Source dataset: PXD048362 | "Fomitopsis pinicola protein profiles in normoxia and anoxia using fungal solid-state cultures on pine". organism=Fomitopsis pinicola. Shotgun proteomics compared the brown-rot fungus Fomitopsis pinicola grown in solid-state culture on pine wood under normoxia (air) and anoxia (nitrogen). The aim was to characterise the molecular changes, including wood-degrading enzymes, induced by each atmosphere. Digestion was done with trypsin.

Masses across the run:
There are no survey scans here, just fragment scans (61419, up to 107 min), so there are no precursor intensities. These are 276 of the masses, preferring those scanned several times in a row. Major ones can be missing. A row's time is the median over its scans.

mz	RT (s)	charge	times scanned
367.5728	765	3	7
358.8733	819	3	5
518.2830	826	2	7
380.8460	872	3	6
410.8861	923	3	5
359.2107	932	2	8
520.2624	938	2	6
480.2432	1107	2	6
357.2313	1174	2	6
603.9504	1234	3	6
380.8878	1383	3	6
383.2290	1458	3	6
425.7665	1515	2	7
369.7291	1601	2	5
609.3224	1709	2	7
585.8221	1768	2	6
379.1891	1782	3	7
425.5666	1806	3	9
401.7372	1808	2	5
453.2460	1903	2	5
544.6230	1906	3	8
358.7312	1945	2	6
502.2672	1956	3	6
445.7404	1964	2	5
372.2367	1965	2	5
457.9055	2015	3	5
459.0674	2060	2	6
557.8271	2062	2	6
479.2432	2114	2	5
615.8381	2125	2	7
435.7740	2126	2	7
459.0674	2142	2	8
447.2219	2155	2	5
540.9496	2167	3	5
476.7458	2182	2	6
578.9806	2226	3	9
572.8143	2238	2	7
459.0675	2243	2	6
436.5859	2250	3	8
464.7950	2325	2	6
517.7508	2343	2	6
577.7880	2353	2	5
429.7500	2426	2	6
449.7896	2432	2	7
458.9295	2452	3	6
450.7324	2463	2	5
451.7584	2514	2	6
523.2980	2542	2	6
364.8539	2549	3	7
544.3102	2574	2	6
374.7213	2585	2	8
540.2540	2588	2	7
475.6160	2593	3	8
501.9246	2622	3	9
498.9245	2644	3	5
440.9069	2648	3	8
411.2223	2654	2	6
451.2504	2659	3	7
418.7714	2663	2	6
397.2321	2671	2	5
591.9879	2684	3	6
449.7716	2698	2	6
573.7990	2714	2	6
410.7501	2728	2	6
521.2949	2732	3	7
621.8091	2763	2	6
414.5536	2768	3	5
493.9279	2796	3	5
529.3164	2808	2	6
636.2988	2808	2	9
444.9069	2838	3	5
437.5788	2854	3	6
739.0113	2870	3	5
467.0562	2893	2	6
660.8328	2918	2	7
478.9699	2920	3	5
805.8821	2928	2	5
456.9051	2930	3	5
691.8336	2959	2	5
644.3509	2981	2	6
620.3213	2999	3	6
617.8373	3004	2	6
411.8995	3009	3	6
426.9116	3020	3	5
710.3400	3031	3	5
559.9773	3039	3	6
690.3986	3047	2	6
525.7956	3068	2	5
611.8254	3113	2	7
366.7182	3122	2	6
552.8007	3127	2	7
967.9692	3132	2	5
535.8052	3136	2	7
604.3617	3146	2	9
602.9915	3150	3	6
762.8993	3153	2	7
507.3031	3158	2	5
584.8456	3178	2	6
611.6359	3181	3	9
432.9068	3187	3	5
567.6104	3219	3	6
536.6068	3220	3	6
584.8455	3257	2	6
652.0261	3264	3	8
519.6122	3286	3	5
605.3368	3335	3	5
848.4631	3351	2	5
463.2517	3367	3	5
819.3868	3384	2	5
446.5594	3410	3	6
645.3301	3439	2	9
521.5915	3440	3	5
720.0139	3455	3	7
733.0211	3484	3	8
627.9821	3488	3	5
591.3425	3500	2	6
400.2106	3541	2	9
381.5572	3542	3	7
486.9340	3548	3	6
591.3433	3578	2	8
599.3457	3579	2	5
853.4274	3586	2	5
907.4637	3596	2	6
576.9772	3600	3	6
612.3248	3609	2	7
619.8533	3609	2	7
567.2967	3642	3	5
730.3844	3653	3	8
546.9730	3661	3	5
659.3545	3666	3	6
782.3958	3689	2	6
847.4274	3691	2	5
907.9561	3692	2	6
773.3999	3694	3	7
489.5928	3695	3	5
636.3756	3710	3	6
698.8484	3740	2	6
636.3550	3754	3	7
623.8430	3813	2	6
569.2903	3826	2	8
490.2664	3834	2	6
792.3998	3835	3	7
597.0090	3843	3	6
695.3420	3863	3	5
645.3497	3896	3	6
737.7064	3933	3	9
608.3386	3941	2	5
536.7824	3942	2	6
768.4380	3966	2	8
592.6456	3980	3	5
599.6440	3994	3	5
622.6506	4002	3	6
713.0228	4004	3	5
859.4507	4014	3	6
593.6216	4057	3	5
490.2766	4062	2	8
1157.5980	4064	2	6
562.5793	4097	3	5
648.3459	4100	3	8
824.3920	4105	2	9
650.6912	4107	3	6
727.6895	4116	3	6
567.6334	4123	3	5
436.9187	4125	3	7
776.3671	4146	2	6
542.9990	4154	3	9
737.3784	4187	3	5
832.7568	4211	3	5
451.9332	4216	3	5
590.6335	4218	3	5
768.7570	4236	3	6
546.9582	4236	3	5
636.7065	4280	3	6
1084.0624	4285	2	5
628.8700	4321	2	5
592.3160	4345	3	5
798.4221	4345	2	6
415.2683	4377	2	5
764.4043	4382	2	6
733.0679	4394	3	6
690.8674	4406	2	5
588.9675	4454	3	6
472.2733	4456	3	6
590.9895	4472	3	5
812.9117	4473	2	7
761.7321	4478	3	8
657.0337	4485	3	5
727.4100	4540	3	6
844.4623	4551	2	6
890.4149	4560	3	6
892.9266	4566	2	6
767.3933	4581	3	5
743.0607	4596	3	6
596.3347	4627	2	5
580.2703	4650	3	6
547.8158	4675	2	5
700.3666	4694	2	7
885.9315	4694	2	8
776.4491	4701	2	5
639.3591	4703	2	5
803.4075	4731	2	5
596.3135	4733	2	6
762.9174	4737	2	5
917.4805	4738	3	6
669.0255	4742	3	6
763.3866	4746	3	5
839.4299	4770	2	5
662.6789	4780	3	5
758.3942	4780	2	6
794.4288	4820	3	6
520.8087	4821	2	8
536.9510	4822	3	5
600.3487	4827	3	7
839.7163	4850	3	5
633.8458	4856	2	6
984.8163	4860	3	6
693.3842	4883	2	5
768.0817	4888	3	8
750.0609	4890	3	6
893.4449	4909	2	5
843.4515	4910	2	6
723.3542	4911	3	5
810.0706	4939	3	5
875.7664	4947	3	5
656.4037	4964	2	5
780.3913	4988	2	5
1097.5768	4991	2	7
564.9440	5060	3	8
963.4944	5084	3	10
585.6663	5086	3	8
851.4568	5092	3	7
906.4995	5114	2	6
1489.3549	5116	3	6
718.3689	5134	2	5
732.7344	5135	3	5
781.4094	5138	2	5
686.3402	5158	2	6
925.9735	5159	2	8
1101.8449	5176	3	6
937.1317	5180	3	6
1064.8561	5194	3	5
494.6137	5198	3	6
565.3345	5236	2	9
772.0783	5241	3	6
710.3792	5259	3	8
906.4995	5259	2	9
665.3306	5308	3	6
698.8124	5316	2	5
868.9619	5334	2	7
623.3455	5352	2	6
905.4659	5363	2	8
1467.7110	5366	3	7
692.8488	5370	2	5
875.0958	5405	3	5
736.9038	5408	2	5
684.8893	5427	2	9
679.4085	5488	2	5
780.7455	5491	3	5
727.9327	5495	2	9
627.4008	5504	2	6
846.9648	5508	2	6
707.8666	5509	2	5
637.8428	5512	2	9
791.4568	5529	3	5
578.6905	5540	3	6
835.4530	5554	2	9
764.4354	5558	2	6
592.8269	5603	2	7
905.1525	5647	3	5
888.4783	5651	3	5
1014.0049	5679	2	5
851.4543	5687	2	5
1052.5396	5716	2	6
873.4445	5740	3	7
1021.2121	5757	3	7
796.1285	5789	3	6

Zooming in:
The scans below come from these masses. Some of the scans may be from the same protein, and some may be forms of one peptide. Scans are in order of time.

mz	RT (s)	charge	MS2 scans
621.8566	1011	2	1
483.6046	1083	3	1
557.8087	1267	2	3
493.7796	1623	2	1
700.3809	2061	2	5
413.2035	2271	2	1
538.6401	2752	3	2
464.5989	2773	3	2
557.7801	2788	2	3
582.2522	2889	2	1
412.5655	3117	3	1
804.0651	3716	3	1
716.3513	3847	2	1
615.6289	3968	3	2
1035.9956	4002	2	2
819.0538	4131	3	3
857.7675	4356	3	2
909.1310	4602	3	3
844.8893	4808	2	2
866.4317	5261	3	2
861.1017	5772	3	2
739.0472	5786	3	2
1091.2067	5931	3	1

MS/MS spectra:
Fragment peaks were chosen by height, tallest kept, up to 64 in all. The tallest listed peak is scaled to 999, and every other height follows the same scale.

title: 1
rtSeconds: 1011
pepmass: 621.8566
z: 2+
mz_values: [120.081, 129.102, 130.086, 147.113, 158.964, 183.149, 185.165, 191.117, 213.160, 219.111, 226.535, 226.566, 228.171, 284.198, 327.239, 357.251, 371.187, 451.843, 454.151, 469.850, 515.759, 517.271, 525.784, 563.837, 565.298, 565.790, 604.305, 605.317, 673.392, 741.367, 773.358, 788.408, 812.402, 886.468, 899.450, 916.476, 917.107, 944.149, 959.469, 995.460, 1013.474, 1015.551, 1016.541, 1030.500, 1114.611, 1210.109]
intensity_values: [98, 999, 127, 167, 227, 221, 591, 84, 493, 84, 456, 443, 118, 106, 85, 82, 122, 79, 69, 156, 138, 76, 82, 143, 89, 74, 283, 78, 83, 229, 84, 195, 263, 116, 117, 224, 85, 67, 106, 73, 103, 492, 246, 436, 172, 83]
Candidate peptides:
#1 KVVQDASTGPLK (0.99)
Protein: Glyceraldehyde-3-phosphate dehydrogenase (FOMPIDRAFT_1024445, S8FB90, Fomitopsis schrenkii)
Fragment assignments: y1-H2O 129.10, y1-NH3 130.09, y1 147.11, b2 228.17, b3 327.24, y3 357.25, y7 673.39, y8 788.41, b9 886.47, y9-NH3 899.45, y9 916.48, y10 1015.55, y11 1114.61

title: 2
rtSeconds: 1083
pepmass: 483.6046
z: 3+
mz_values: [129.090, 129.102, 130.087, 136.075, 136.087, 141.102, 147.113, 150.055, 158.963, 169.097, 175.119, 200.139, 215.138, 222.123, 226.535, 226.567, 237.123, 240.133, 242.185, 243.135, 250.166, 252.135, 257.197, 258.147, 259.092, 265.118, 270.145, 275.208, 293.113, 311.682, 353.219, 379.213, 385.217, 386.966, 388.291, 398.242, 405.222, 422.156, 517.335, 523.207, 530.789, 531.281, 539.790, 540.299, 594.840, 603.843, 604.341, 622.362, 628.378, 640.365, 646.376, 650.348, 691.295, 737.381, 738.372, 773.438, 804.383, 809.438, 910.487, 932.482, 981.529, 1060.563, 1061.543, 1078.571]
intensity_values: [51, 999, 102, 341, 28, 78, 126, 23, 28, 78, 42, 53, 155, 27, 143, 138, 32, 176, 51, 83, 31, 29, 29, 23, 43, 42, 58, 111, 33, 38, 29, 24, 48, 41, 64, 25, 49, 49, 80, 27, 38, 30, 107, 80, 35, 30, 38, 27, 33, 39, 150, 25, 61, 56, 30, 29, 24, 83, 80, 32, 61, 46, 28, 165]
Candidate peptides:
#1 LEKPATYEEIKK (0.99)
Protein: Glyceraldehyde-3-phosphate dehydrogenase (FOMPIDRAFT_1024445, S8FB90, Fomitopsis schrenkii)
Fragment assignments: y1-H2O 129.10, y1-NH3 130.09, immonium Y 136.08, internal PA-CO 141.10, y1 147.11, internal PA 169.10, a2 215.14, internal TY-CO 237.12, internal EK-H2O 240.13, internal IK 242.19, b2 243.14, y4-H2O^2 250.17, internal PAT-H2O 252.14, y2-H2O 257.20, internal EK 258.15, internal EE 259.09, internal TY 265.12, internal PAT 270.15, y2 275.21, internal YE 293.11, b6-H2O^2 311.68, b3-H2O 353.22, y3 388.29, internal KPAT 398.24, y6^2 405.22, internal YEE 422.16, y4 517.34, y9-H2O^2 530.79, y9-NH3^2 531.28, y9^2 539.79, y10-H2O^2 594.84, y10^2 603.84, y10^2 13C 604.34, b6-H2O 622.36, b6 640.37, y5 646.38, internal PATYEE 691.30, y6 809.44, y7 910.49, b8 932.48, y8 981.53, y9-H2O 1060.56, y9-NH3 1061.54, y9 1078.57

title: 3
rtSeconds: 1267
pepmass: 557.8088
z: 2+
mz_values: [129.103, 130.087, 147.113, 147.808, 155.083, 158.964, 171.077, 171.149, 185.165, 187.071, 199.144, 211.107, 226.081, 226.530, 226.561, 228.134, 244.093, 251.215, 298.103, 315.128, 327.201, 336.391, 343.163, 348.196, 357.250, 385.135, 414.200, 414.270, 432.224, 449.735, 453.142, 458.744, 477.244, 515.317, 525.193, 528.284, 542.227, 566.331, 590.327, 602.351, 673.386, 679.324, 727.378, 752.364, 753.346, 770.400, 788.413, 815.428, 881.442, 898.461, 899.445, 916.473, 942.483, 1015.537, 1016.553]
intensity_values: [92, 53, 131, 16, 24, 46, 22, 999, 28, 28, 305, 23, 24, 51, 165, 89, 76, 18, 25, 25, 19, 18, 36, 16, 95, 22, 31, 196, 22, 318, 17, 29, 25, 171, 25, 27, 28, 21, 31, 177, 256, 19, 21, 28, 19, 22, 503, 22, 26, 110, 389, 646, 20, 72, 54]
Against scan 1, this peptide measures about 128.10 Da lighter. Recurring here: that scan's y1, y3, y7, y8, y9 and y10. Shifted by that mass: scan 1's b3 to 199.14 (b2 here).
Candidate peptides:
#1 VVQDASTGPLK (0.99)
Protein: Glyceraldehyde-3-phosphate dehydrogenase (FOMPIDRAFT_1024445, S8FB90, Fomitopsis schrenkii)
Fragment assignments: y1-H2O 129.10, y1-NH3 130.09, y1 147.11, internal GP 155.08, a2 171.15, internal DA 187.07, b2 199.14, internal VQ 228.13, internal QD 244.09, internal QDA 315.13, b3 327.20, internal VQD 343.16, y3 357.25, internal VQDA 414.20, y4 414.27, y9-H2O^2 449.74, y9^2 458.74, y5 515.32, y6 602.35, y7 673.39, y8-H2O 770.40, y8 788.41, y9-H2O 898.46, y9-NH3 899.45, y9 916.47, y10 1015.54

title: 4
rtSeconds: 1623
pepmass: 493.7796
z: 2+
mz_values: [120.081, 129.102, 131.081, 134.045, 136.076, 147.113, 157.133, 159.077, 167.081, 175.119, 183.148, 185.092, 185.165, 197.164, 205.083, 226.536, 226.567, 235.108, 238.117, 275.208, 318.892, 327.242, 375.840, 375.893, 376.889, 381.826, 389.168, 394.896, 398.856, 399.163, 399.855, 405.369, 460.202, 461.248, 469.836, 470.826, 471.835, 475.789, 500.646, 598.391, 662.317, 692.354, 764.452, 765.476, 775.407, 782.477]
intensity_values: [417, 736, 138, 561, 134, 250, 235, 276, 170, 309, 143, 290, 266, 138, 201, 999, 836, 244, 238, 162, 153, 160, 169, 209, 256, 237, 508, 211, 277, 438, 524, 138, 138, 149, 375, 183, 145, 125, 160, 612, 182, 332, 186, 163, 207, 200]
Candidate peptides:
#1 KVVISAPSAD (0.99)
Protein: Glyceraldehyde-3-phosphate dehydrogenase (FOMPIDRAFT_1024445, S8FB90, Fomitopsis schrenkii)
Fragment assignments: y1 134.05, y2 205.08, b3 327.24, y4 389.17, y5 460.20, b6 598.39, b8 782.48

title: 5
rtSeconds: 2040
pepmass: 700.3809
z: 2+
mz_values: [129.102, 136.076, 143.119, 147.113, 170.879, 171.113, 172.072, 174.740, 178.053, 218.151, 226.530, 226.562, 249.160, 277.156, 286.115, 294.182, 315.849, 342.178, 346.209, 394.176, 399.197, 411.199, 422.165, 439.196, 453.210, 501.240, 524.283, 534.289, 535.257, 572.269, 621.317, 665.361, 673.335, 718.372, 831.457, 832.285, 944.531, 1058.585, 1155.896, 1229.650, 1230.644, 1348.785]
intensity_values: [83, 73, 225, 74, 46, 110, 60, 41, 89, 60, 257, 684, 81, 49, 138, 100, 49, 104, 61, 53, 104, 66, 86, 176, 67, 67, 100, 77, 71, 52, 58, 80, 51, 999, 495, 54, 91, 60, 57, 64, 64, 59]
Candidate peptides:
#1 AVGNNIIPSSTGAAK (0.99)
Protein: Glyceraldehyde-3-phosphate dehydrogenase (FOMPIDRAFT_1024445, S8FB90, Fomitopsis schrenkii)
Fragment assignments: y1-H2O 129.10, a2 143.12, y1 147.11, b2 171.11, internal GN 172.07, y2 218.15, internal GNN 286.12, b4 342.18, y4 346.21, internal GNNI 399.20, b5-NH3 439.20, y6 534.29, y7 621.32, b7-NH3 665.36, y8 718.37, y9 831.46, y11 1058.59, y13 1229.65, y13 13C 1230.64

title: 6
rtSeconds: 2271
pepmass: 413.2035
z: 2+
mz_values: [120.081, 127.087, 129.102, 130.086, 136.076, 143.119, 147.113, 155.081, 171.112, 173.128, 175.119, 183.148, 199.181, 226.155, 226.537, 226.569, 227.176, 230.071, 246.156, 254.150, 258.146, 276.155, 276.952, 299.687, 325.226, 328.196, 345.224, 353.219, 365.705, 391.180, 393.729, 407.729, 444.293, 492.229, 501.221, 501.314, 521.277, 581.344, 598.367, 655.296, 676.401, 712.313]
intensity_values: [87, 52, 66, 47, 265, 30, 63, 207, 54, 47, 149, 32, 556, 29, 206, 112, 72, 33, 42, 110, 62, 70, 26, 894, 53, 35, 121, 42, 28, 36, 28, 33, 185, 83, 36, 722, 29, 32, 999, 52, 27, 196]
Candidate peptides:
#1 LGYTDEK (0.95)
Protein: Glyceraldehyde-3-phosphate dehydrogenase (FOMPIDRAFT_1024445, S8FB90, Fomitopsis schrenkii)
Fragment assignments: y1-H2O 129.10, y1-NH3 130.09, immonium Y 136.08, a2 143.12, y1 147.11, b2 171.11, y2-H2O 258.15, y2 276.16, y3 391.18, y4 492.23, y5 655.30, y6 712.31

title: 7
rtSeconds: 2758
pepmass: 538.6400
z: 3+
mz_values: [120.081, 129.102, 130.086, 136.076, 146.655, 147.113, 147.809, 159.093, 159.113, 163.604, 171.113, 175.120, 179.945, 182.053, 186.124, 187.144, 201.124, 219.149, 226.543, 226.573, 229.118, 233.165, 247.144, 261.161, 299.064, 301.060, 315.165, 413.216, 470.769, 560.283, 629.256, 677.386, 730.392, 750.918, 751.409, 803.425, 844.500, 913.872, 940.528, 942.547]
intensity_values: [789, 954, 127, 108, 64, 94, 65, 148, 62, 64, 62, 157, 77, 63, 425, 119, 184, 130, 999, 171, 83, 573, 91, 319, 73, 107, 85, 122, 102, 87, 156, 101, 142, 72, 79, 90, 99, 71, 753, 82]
Candidate peptides:
#1 LFVEGKPIAVFHEK (0.99)
Protein: Glyceraldehyde-3-phosphate dehydrogenase (FOMPIDRAFT_1024445, S8FB90, Fomitopsis schrenkii)
Fragment assignments: immonium F 120.08, y1-H2O 129.10, y1-NH3 130.09, y1 147.11, internal AV 171.11, internal GK 186.12, internal VE-CO 201.12, internal FV-CO 219.15, internal VE 229.12, a2 233.17, internal FV 247.14, b2 261.16, internal EGK 315.17, y3 413.22, y8^2 470.77, y4 560.28, y12^2 677.39, y6 730.39, y13^2 750.92, y8 940.53

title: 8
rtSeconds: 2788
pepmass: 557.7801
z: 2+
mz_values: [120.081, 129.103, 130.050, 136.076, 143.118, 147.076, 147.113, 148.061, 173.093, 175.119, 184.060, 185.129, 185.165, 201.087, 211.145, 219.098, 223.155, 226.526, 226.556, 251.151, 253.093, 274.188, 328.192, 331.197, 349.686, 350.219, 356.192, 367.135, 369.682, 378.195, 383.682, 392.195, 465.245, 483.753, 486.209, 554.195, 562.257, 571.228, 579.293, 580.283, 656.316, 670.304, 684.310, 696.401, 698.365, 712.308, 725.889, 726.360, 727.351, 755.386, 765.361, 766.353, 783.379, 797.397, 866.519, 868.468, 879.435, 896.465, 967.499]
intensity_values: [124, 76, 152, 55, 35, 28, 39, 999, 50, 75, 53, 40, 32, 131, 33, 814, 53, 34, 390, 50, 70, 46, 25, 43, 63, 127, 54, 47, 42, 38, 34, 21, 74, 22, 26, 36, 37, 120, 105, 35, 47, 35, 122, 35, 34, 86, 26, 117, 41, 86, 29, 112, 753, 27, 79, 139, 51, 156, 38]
Candidate peptides:
#1 VIHDNFGIAE (0.99)
Protein: Glyceraldehyde-3-phosphate dehydrogenase (FOMPIDRAFT_1024445, S8FB90, Fomitopsis schrenkii)
Fragment assignments: immonium F 120.08, y1-H2O 130.05, y1 148.06, internal IA 185.13, a2 185.17, y2-H2O 201.09, y2 219.10, internal IH-CO 223.16, internal IH 251.15, internal HD 253.09, b3 350.22, internal HDN 367.14, b7-NH3^2 383.68, b7^2 392.20, b4 465.25, b5-NH3 562.26, b5 579.29, a6 698.37, b6 726.36, a7 755.39, b7-H2O 765.36, b7-NH3 766.35, b7 783.38, a8 868.47, b8-NH3 879.44, b8 896.47, b9 967.50

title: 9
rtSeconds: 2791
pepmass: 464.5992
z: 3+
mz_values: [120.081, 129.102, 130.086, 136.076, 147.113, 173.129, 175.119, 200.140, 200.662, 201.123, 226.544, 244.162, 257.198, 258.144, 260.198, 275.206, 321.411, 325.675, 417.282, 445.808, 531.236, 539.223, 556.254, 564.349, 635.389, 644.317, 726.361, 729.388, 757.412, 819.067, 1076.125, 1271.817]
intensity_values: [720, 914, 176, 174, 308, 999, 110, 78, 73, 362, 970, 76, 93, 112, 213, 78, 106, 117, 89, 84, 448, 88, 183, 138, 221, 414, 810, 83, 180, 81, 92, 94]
Candidate peptides:
#1 RVC(cam)DLLAFAAKK (0.99)
Protein: Glyceraldehyde-3-phosphate dehydrogenase (FOMPIDRAFT_1024445, S8FB90, Fomitopsis schrenkii)
Fragment assignments: b2-NH3^2 120.08, y1-H2O 129.10, y1-NH3 130.09, y1 147.11, y2-H2O 257.20, y2 275.21, y4 417.28, b4 531.24, y5 564.35, y6 635.39, b5 644.32, b6 757.41

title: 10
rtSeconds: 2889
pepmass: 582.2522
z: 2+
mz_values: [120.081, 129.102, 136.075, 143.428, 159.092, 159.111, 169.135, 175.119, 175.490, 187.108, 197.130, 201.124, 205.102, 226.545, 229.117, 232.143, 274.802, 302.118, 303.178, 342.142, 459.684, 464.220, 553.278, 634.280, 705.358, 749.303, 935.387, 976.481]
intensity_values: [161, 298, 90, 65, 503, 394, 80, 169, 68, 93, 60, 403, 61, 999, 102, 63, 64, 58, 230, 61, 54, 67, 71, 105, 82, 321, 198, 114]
Candidate peptides:
#1 DLWDSEDQR (0.99)
Protein: N-acetyltransferase domain-containing protein (FOMPIDRAFT_1050695, S8FM87, Fomitopsis schrenkii)
Fragment assignments: immonium W 159.09, y1 175.12, a2 201.12, b2 229.12, y2 303.18, y7-NH3^2 459.68, y5 634.28, y6 749.30, y7 935.39

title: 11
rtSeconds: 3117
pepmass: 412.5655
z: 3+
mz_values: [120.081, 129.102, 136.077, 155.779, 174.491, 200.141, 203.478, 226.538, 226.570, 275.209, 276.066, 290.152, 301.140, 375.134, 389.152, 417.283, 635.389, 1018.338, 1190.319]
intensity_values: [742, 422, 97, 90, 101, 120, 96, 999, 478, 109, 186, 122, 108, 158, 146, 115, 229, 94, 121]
Against scan 9, this peptide measures about 156.10 Da lighter. Recurring here: scan 9's y2, y4 and y6. Moved by the same mass: scan 9's b4 to 375.13 (b3 here).
Candidate peptides:
#1 VC(cam)DLLAFAAKK (0.90)
Protein: Glyceraldehyde-3-phosphate dehydrogenase (FOMPIDRAFT_1024445, S8FB90, Fomitopsis schrenkii)
Fragment assignments: immonium F 120.08, y1-H2O 129.10, y2 275.21, internal AFA 290.15, b3 375.13, internal C(cam)DL 389.15, y4 417.28, y6 635.39

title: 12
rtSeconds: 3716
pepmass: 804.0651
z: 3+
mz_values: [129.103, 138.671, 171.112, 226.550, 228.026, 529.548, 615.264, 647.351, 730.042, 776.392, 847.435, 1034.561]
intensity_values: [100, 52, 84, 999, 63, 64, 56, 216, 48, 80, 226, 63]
Candidate peptides:
#1 LGEELQYEKESASVAEPEFVR (0.60)
Protein: Mitochondrial glyco protein (FOMPIDRAFT_1024698, S8E4I2, Fomitopsis schrenkii), if the peptide is right
Fragment assignments: b2 171.11, y5 647.35, y6 776.39, y7 847.44

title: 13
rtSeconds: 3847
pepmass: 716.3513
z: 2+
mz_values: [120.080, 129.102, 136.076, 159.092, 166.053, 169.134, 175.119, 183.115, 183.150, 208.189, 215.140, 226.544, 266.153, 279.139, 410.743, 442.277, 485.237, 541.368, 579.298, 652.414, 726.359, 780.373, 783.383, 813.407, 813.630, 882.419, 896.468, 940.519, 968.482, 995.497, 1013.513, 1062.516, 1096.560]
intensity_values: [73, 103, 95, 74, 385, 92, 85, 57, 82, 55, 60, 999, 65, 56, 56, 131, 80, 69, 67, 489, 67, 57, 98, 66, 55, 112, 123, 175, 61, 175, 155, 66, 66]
Compared with scan 8, this peptide measures about 317.14 Da heavier. Shared peaks include scan 8's b5, b6, b7 and b8.
Candidate peptides:
#1 VIHDNFGIAEGLM(ox) (0.99)
Protein: Glyceraldehyde-3-phosphate dehydrogenase (FOMPIDRAFT_1024445, S8FB90, Fomitopsis schrenkii)
Fragment assignments: immonium F 120.08, y1 166.05, y2-CH4SO 215.14, y2 279.14, b5 579.30, b6 726.36, b7 783.38, b8 896.47, b10 1096.56

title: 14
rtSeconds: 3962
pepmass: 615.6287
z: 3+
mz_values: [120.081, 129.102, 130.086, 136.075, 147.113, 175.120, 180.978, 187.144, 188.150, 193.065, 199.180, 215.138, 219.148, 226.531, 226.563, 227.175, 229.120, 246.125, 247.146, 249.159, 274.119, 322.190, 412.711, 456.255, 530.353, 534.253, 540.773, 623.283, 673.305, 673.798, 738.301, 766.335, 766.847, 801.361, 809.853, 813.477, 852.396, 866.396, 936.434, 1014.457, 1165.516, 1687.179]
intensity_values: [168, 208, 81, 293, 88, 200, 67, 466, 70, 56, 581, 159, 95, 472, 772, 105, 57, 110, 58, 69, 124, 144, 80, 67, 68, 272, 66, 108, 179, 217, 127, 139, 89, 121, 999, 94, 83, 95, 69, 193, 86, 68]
Candidate peptides:
#1 LISWYDNEWGYSRR (0.99)
Protein: Glyceraldehyde-3-phosphate dehydrogenase (FOMPIDRAFT_1024445, S8FB90, Fomitopsis schrenkii)
Fragment assignments: immonium Y 136.08, y1 175.12, a2 199.18, b2 227.18, internal SW-CO 246.13, internal SW 274.12, y6^2 412.71, y8^2 534.25, y10^2 673.31, y11^2 766.34, y12^2 809.85, y13^2 866.40, y7-NH3 936.43

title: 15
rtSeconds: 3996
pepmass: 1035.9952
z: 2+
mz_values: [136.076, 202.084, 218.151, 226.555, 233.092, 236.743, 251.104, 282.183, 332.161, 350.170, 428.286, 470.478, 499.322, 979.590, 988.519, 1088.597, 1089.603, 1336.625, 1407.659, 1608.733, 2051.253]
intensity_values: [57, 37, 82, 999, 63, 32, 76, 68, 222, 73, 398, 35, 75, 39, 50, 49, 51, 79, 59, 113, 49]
Candidate peptides:
#1 YSVISNASC(cam)TTN(deam)C(cam)LAPLAK (0.95)
Protein: Glyceraldehyde-3-phosphate dehydrogenase (FOMPIDRAFT_1024445, S8FB90, Fomitopsis schrenkii)
Fragment assignments: immonium Y 136.08, internal SN 202.08, y2 218.15, b2-H2O 233.09, b2 251.10, internal LAP 282.18, b3-H2O 332.16, b3 350.17, y4 428.29, y5 499.32, y9 988.52, y12 1336.63, y13 1407.66, y15 1608.73

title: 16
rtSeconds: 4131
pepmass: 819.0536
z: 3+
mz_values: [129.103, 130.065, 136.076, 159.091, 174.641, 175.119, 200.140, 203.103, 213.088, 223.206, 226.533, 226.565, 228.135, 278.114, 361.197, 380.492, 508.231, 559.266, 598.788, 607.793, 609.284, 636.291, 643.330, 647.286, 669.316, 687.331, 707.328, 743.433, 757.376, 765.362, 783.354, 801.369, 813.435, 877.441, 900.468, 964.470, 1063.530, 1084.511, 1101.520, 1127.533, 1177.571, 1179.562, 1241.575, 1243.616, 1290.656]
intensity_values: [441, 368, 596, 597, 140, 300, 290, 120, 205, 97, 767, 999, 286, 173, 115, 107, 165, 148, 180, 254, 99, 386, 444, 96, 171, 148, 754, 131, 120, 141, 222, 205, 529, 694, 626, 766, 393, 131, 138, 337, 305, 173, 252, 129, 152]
Candidate peptides: unidentified

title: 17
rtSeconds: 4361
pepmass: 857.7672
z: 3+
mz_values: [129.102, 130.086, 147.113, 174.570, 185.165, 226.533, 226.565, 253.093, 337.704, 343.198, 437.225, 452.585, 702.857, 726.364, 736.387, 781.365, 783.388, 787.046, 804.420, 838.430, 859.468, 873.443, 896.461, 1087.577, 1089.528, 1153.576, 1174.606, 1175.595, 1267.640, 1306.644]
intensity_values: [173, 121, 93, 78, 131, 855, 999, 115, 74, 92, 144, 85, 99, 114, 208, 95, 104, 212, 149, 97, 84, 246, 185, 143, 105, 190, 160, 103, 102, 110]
Against scan 8, the neutral mass is about 1456.73 Da heavier. The peaks in common include scan 8's b6, b7 and b8.
Candidate peptides:
#1 VIHDNFGIAEGLMSTIHSTTATQK (0.90)
Protein: Glyceraldehyde-3-phosphate dehydrogenase (FOMPIDRAFT_1024445, S8FB90, Fomitopsis schrenkii)
Fragment assignments: y1-H2O 129.10, y1-NH3 130.09, y1 147.11, a2 185.17, y8^2 437.23, b6 726.36, y7 736.39, b7 783.39, y22^3 787.05, y16^2 838.43, y8 873.44, b8 896.46, y10 1087.58, b21-H2O^2 1089.53, b11 1153.58, y11 1174.61

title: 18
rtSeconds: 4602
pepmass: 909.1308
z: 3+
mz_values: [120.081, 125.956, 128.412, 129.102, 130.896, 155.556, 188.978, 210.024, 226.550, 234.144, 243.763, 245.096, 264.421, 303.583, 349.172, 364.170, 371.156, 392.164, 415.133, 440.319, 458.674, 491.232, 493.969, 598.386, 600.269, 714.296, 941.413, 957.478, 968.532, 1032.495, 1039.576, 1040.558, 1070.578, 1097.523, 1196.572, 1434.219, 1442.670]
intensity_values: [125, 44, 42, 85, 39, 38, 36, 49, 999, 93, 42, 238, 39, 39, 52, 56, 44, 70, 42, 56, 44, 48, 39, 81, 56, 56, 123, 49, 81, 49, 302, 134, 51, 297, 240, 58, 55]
Candidate peptides:
#1 KVVISAPSADAPM(ox)FVVGVNLDSYDSK (0.90)
Protein: Glyceraldehyde-3-phosphate dehydrogenase (FOMPIDRAFT_1024445, S8FB90, Fomitopsis schrenkii)
Fragment assignments: immonium F 120.08, y1-H2O 129.10, y2 234.14, y3 349.17, internal PSAD 371.16, internal PM(ox)F 392.16, b4 440.32, internal PM(ox)FV 491.23, b6 598.39, y6 714.30, y8 941.41, b10 968.53, b11 1039.58, y10 1097.52, y11 1196.57

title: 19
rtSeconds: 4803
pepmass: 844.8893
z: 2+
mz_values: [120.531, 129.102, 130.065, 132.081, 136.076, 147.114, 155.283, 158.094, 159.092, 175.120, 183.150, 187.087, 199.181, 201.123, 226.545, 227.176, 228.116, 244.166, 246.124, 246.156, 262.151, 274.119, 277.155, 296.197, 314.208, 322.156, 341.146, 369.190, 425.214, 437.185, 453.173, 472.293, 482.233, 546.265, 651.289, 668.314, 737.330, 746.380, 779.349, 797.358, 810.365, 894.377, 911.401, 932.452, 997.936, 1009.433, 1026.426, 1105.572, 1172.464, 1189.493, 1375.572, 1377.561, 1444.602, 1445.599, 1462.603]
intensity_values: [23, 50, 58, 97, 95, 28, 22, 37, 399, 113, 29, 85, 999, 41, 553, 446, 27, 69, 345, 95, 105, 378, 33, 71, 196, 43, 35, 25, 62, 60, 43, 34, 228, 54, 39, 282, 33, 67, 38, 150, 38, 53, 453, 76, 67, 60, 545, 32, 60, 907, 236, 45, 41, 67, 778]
Candidate peptides:
#1 LISWYDNEWGYSR (0.99)
Protein: Glyceraldehyde-3-phosphate dehydrogenase (FOMPIDRAFT_1024445, S8FB90, Fomitopsis schrenkii)
Fragment assignments: immonium Y 136.08, y1-NH3 158.09, immonium W 159.09, y1 175.12, a2 199.18, internal IS 201.12, b2 227.18, internal SW-CO 246.12, y2 262.15, internal SW 274.12, b3-H2O 296.20, b3 314.21, y3 425.21, internal SWY 437.19, y4 482.23, y5-NH3 651.29, y5 668.31, y6-H2O 779.35, y6 797.36, y7-NH3 894.38, y7 911.40, y8 1026.43, y9-NH3 1172.46, y9 1189.49, y10 1375.57, y11-H2O 1444.60, y11-H2O 13C 1445.60, y11 1462.60

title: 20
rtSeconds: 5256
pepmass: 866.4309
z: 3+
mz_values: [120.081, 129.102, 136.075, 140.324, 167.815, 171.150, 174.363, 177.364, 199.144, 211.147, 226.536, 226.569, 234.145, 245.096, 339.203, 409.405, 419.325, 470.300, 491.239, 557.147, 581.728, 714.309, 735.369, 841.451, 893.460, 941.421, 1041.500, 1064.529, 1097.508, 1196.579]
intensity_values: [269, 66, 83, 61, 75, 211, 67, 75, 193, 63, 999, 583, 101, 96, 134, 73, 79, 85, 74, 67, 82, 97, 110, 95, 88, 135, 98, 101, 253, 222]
Against scan 18, the neutral mass is about 128.10 Da lighter. Shared peaks include scan 18's y2, y8, y10 and y11.
Candidate peptides:
#1 VVISAPSADAPM(ox)FVVGVNLDSYDSK (0.90)
Protein: Glyceraldehyde-3-phosphate dehydrogenase (FOMPIDRAFT_1024445, S8FB90, Fomitopsis schrenkii)
Fragment assignments: immonium F 120.08, y1-H2O 129.10, immonium Y 136.08, a2 171.15, b2 199.14, y2 234.15, b5 470.30, y8 941.42, y10 1097.51, y11 1196.58

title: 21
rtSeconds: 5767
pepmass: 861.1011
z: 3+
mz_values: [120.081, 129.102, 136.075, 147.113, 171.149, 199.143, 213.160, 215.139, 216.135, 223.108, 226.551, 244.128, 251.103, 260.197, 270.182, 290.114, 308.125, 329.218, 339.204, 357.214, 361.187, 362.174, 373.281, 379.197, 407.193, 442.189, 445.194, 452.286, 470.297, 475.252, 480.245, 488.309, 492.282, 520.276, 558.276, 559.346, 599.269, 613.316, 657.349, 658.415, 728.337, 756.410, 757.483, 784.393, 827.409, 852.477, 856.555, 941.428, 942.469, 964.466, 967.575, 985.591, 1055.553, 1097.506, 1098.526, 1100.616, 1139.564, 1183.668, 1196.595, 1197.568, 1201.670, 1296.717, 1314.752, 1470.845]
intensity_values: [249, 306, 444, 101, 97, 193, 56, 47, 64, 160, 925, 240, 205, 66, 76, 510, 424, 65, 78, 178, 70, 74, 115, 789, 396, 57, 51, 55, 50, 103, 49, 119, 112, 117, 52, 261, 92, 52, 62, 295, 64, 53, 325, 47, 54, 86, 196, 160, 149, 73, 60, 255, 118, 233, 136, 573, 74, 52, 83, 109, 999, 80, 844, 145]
Against scan 20, this peptide measures about 15.99 Da lighter. Shared peaks include scan 20's b2, b5, y8, y10 and y11.
Candidate peptides:
#1 VVISAPSADAPMFVVGVNLDSYDSK (0.90)
Protein: Glyceraldehyde-3-phosphate dehydrogenase (FOMPIDRAFT_1024445, S8FB90, Fomitopsis schrenkii)
Fragment assignments: immonium F 120.08, y1-H2O 129.10, immonium Y 136.08, y1 147.11, a2 171.15, b2 199.14, y2-H2O 216.14, b5-H2O 452.29, b5 470.30, y5 599.27, y15-NH3^2 827.41, y8 941.43, y18^2 964.47, y10 1097.51, b12 1139.56, y11 1196.60
Probably co-isolated: YSGILTDEAIVADLLK (2+), giving b2 251.10, y2 260.20, b3 308.13, y3 373.28, y4 488.31, y5 559.35, y6 658.42, y14 1470.85

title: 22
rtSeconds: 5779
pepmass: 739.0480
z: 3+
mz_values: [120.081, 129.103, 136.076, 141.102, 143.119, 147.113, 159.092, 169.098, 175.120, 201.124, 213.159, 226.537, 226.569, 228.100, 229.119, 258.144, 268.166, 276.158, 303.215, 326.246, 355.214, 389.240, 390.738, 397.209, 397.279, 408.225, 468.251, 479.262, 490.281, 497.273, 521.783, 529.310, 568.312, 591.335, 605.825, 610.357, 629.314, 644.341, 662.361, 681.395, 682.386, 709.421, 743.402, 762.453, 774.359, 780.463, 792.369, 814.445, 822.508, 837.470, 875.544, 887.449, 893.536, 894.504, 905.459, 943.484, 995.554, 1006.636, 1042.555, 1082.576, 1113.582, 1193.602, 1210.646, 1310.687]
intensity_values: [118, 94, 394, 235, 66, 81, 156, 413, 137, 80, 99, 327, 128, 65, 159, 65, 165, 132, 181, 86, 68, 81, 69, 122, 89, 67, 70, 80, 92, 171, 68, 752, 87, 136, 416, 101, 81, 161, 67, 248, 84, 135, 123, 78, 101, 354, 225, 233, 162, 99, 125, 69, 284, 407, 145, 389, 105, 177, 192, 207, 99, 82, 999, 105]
Candidate peptides:
#1 WGSVGAAYIVESTGVFTTIEK (0.99)
Protein: Glyceraldehyde-3-phosphate dehydrogenase (FOMPIDRAFT_1024445, S8FB90, Fomitopsis schrenkii)
Fragment assignments: immonium F 120.08, y1-H2O 129.10, immonium Y 136.08, y1 147.11, immonium W 159.09, y2-H2O 258.14, y2 276.16, y3 389.24, y4 490.28, y5 591.34, b7 629.31, b8-H2O 774.36, b8 792.37, y7 837.47, b9-H2O 887.45, y8 894.50, b9 905.46, y9 995.55, y10 1082.58, y11-H2O 1193.60, y12 1310.69

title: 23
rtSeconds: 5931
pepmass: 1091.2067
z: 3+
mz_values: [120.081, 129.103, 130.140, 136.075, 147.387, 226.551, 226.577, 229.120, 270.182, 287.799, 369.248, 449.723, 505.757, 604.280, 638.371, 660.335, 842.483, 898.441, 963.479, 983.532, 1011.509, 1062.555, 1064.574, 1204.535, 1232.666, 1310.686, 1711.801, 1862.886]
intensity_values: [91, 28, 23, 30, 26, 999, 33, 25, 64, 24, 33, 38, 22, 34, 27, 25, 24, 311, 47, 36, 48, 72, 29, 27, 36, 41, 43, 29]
Candidate peptides:
#1 NALLHGDIEVVAVNDPFIDLEYMVYM(ox)FK (0.55)
Protein: Glyceraldehyde-3-phosphate dehydrogenase (FOMPIDRAFT_1024445, S8FB90, Fomitopsis schrenkii), if the peptide is right
Fragment assignments: immonium F 120.08, y1-H2O 129.10, immonium Y 136.08, y4 604.28, b9 963.48, b10 1062.56, b20-H2O^2 1064.57, b12 1232.67, y13 1711.80

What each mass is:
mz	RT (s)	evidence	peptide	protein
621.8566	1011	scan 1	KVVQDASTGPLK	Glyceraldehyde-3-phosphate dehydrogenase (S8FB90)
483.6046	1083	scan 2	LEKPATYEEIKK	Glyceraldehyde-3-phosphate dehydrogenase (S8FB90)
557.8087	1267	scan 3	VVQDASTGPLK	Glyceraldehyde-3-phosphate dehydrogenase (S8FB90)
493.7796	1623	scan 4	KVVISAPSAD	Glyceraldehyde-3-phosphate dehydrogenase (S8FB90)
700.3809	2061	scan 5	AVGNNIIPSSTGAAK	Glyceraldehyde-3-phosphate dehydrogenase (S8FB90)
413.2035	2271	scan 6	LGYTDEK	Glyceraldehyde-3-phosphate dehydrogenase (S8FB90)
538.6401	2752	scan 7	LFVEGKPIAVFHEK	Glyceraldehyde-3-phosphate dehydrogenase (S8FB90)
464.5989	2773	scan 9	RVC(cam)DLLAFAAKK	Glyceraldehyde-3-phosphate dehydrogenase (S8FB90)
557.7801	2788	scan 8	VIHDNFGIAE	Glyceraldehyde-3-phosphate dehydrogenase (S8FB90)
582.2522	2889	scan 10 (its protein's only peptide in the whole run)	DLWDSEDQR	N-acetyltransferase domain-containing protein (S8FM87) (rests on one peptide)
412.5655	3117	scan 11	VC(cam)DLLAFAAKK	Glyceraldehyde-3-phosphate dehydrogenase (S8FB90)
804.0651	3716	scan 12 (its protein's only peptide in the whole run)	LGEELQYEKESASVAEPEFVR (uncertain)	Mitochondrial glyco protein (S8E4I2), if the peptide is right (rests on one peptide)
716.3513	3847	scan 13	VIHDNFGIAEGLM(ox)	Glyceraldehyde-3-phosphate dehydrogenase (S8FB90)
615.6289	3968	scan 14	LISWYDNEWGYSRR	Glyceraldehyde-3-phosphate dehydrogenase (S8FB90)
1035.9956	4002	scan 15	YSVISNASC(cam)TTN(deam)C(cam)LAPLAK	Glyceraldehyde-3-phosphate dehydrogenase (S8FB90)
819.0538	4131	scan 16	unknown	-
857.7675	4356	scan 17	VIHDNFGIAEGLMSTIHSTTATQK	Glyceraldehyde-3-phosphate dehydrogenase (S8FB90)
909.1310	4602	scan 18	KVVISAPSADAPM(ox)FVVGVNLDSYDSK	Glyceraldehyde-3-phosphate dehydrogenase (S8FB90)
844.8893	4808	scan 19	LISWYDNEWGYSR	Glyceraldehyde-3-phosphate dehydrogenase (S8FB90)
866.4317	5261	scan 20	VVISAPSADAPM(ox)FVVGVNLDSYDSK	Glyceraldehyde-3-phosphate dehydrogenase (S8FB90)
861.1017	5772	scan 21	VVISAPSADAPMFVVGVNLDSYDSK	Glyceraldehyde-3-phosphate dehydrogenase (S8FB90)
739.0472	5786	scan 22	WGSVGAAYIVESTGVFTTIEK	Glyceraldehyde-3-phosphate dehydrogenase (S8FB90)
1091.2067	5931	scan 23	NALLHGDIEVVAVNDPFIDLEYMVYM(ox)FK (uncertain)	Glyceraldehyde-3-phosphate dehydrogenase (S8FB90), if the peptide is right

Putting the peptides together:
- Scans 1, 2, 3, 4, 5, 6, 7, 8, 9, 11, 13, 14, 15, 17, 18, 19, 20, 21 and 22: 18 peptides of Glyceraldehyde-3-phosphate dehydrogenase (FOMPIDRAFT_1024445, S8FB90, Fomitopsis schrenkii). These scans cover residues 66-79, 86-106, 117-185, 200-214, 248-270, 273-279 and 309-333 of its 337 residues. Scan 23 may belong here too.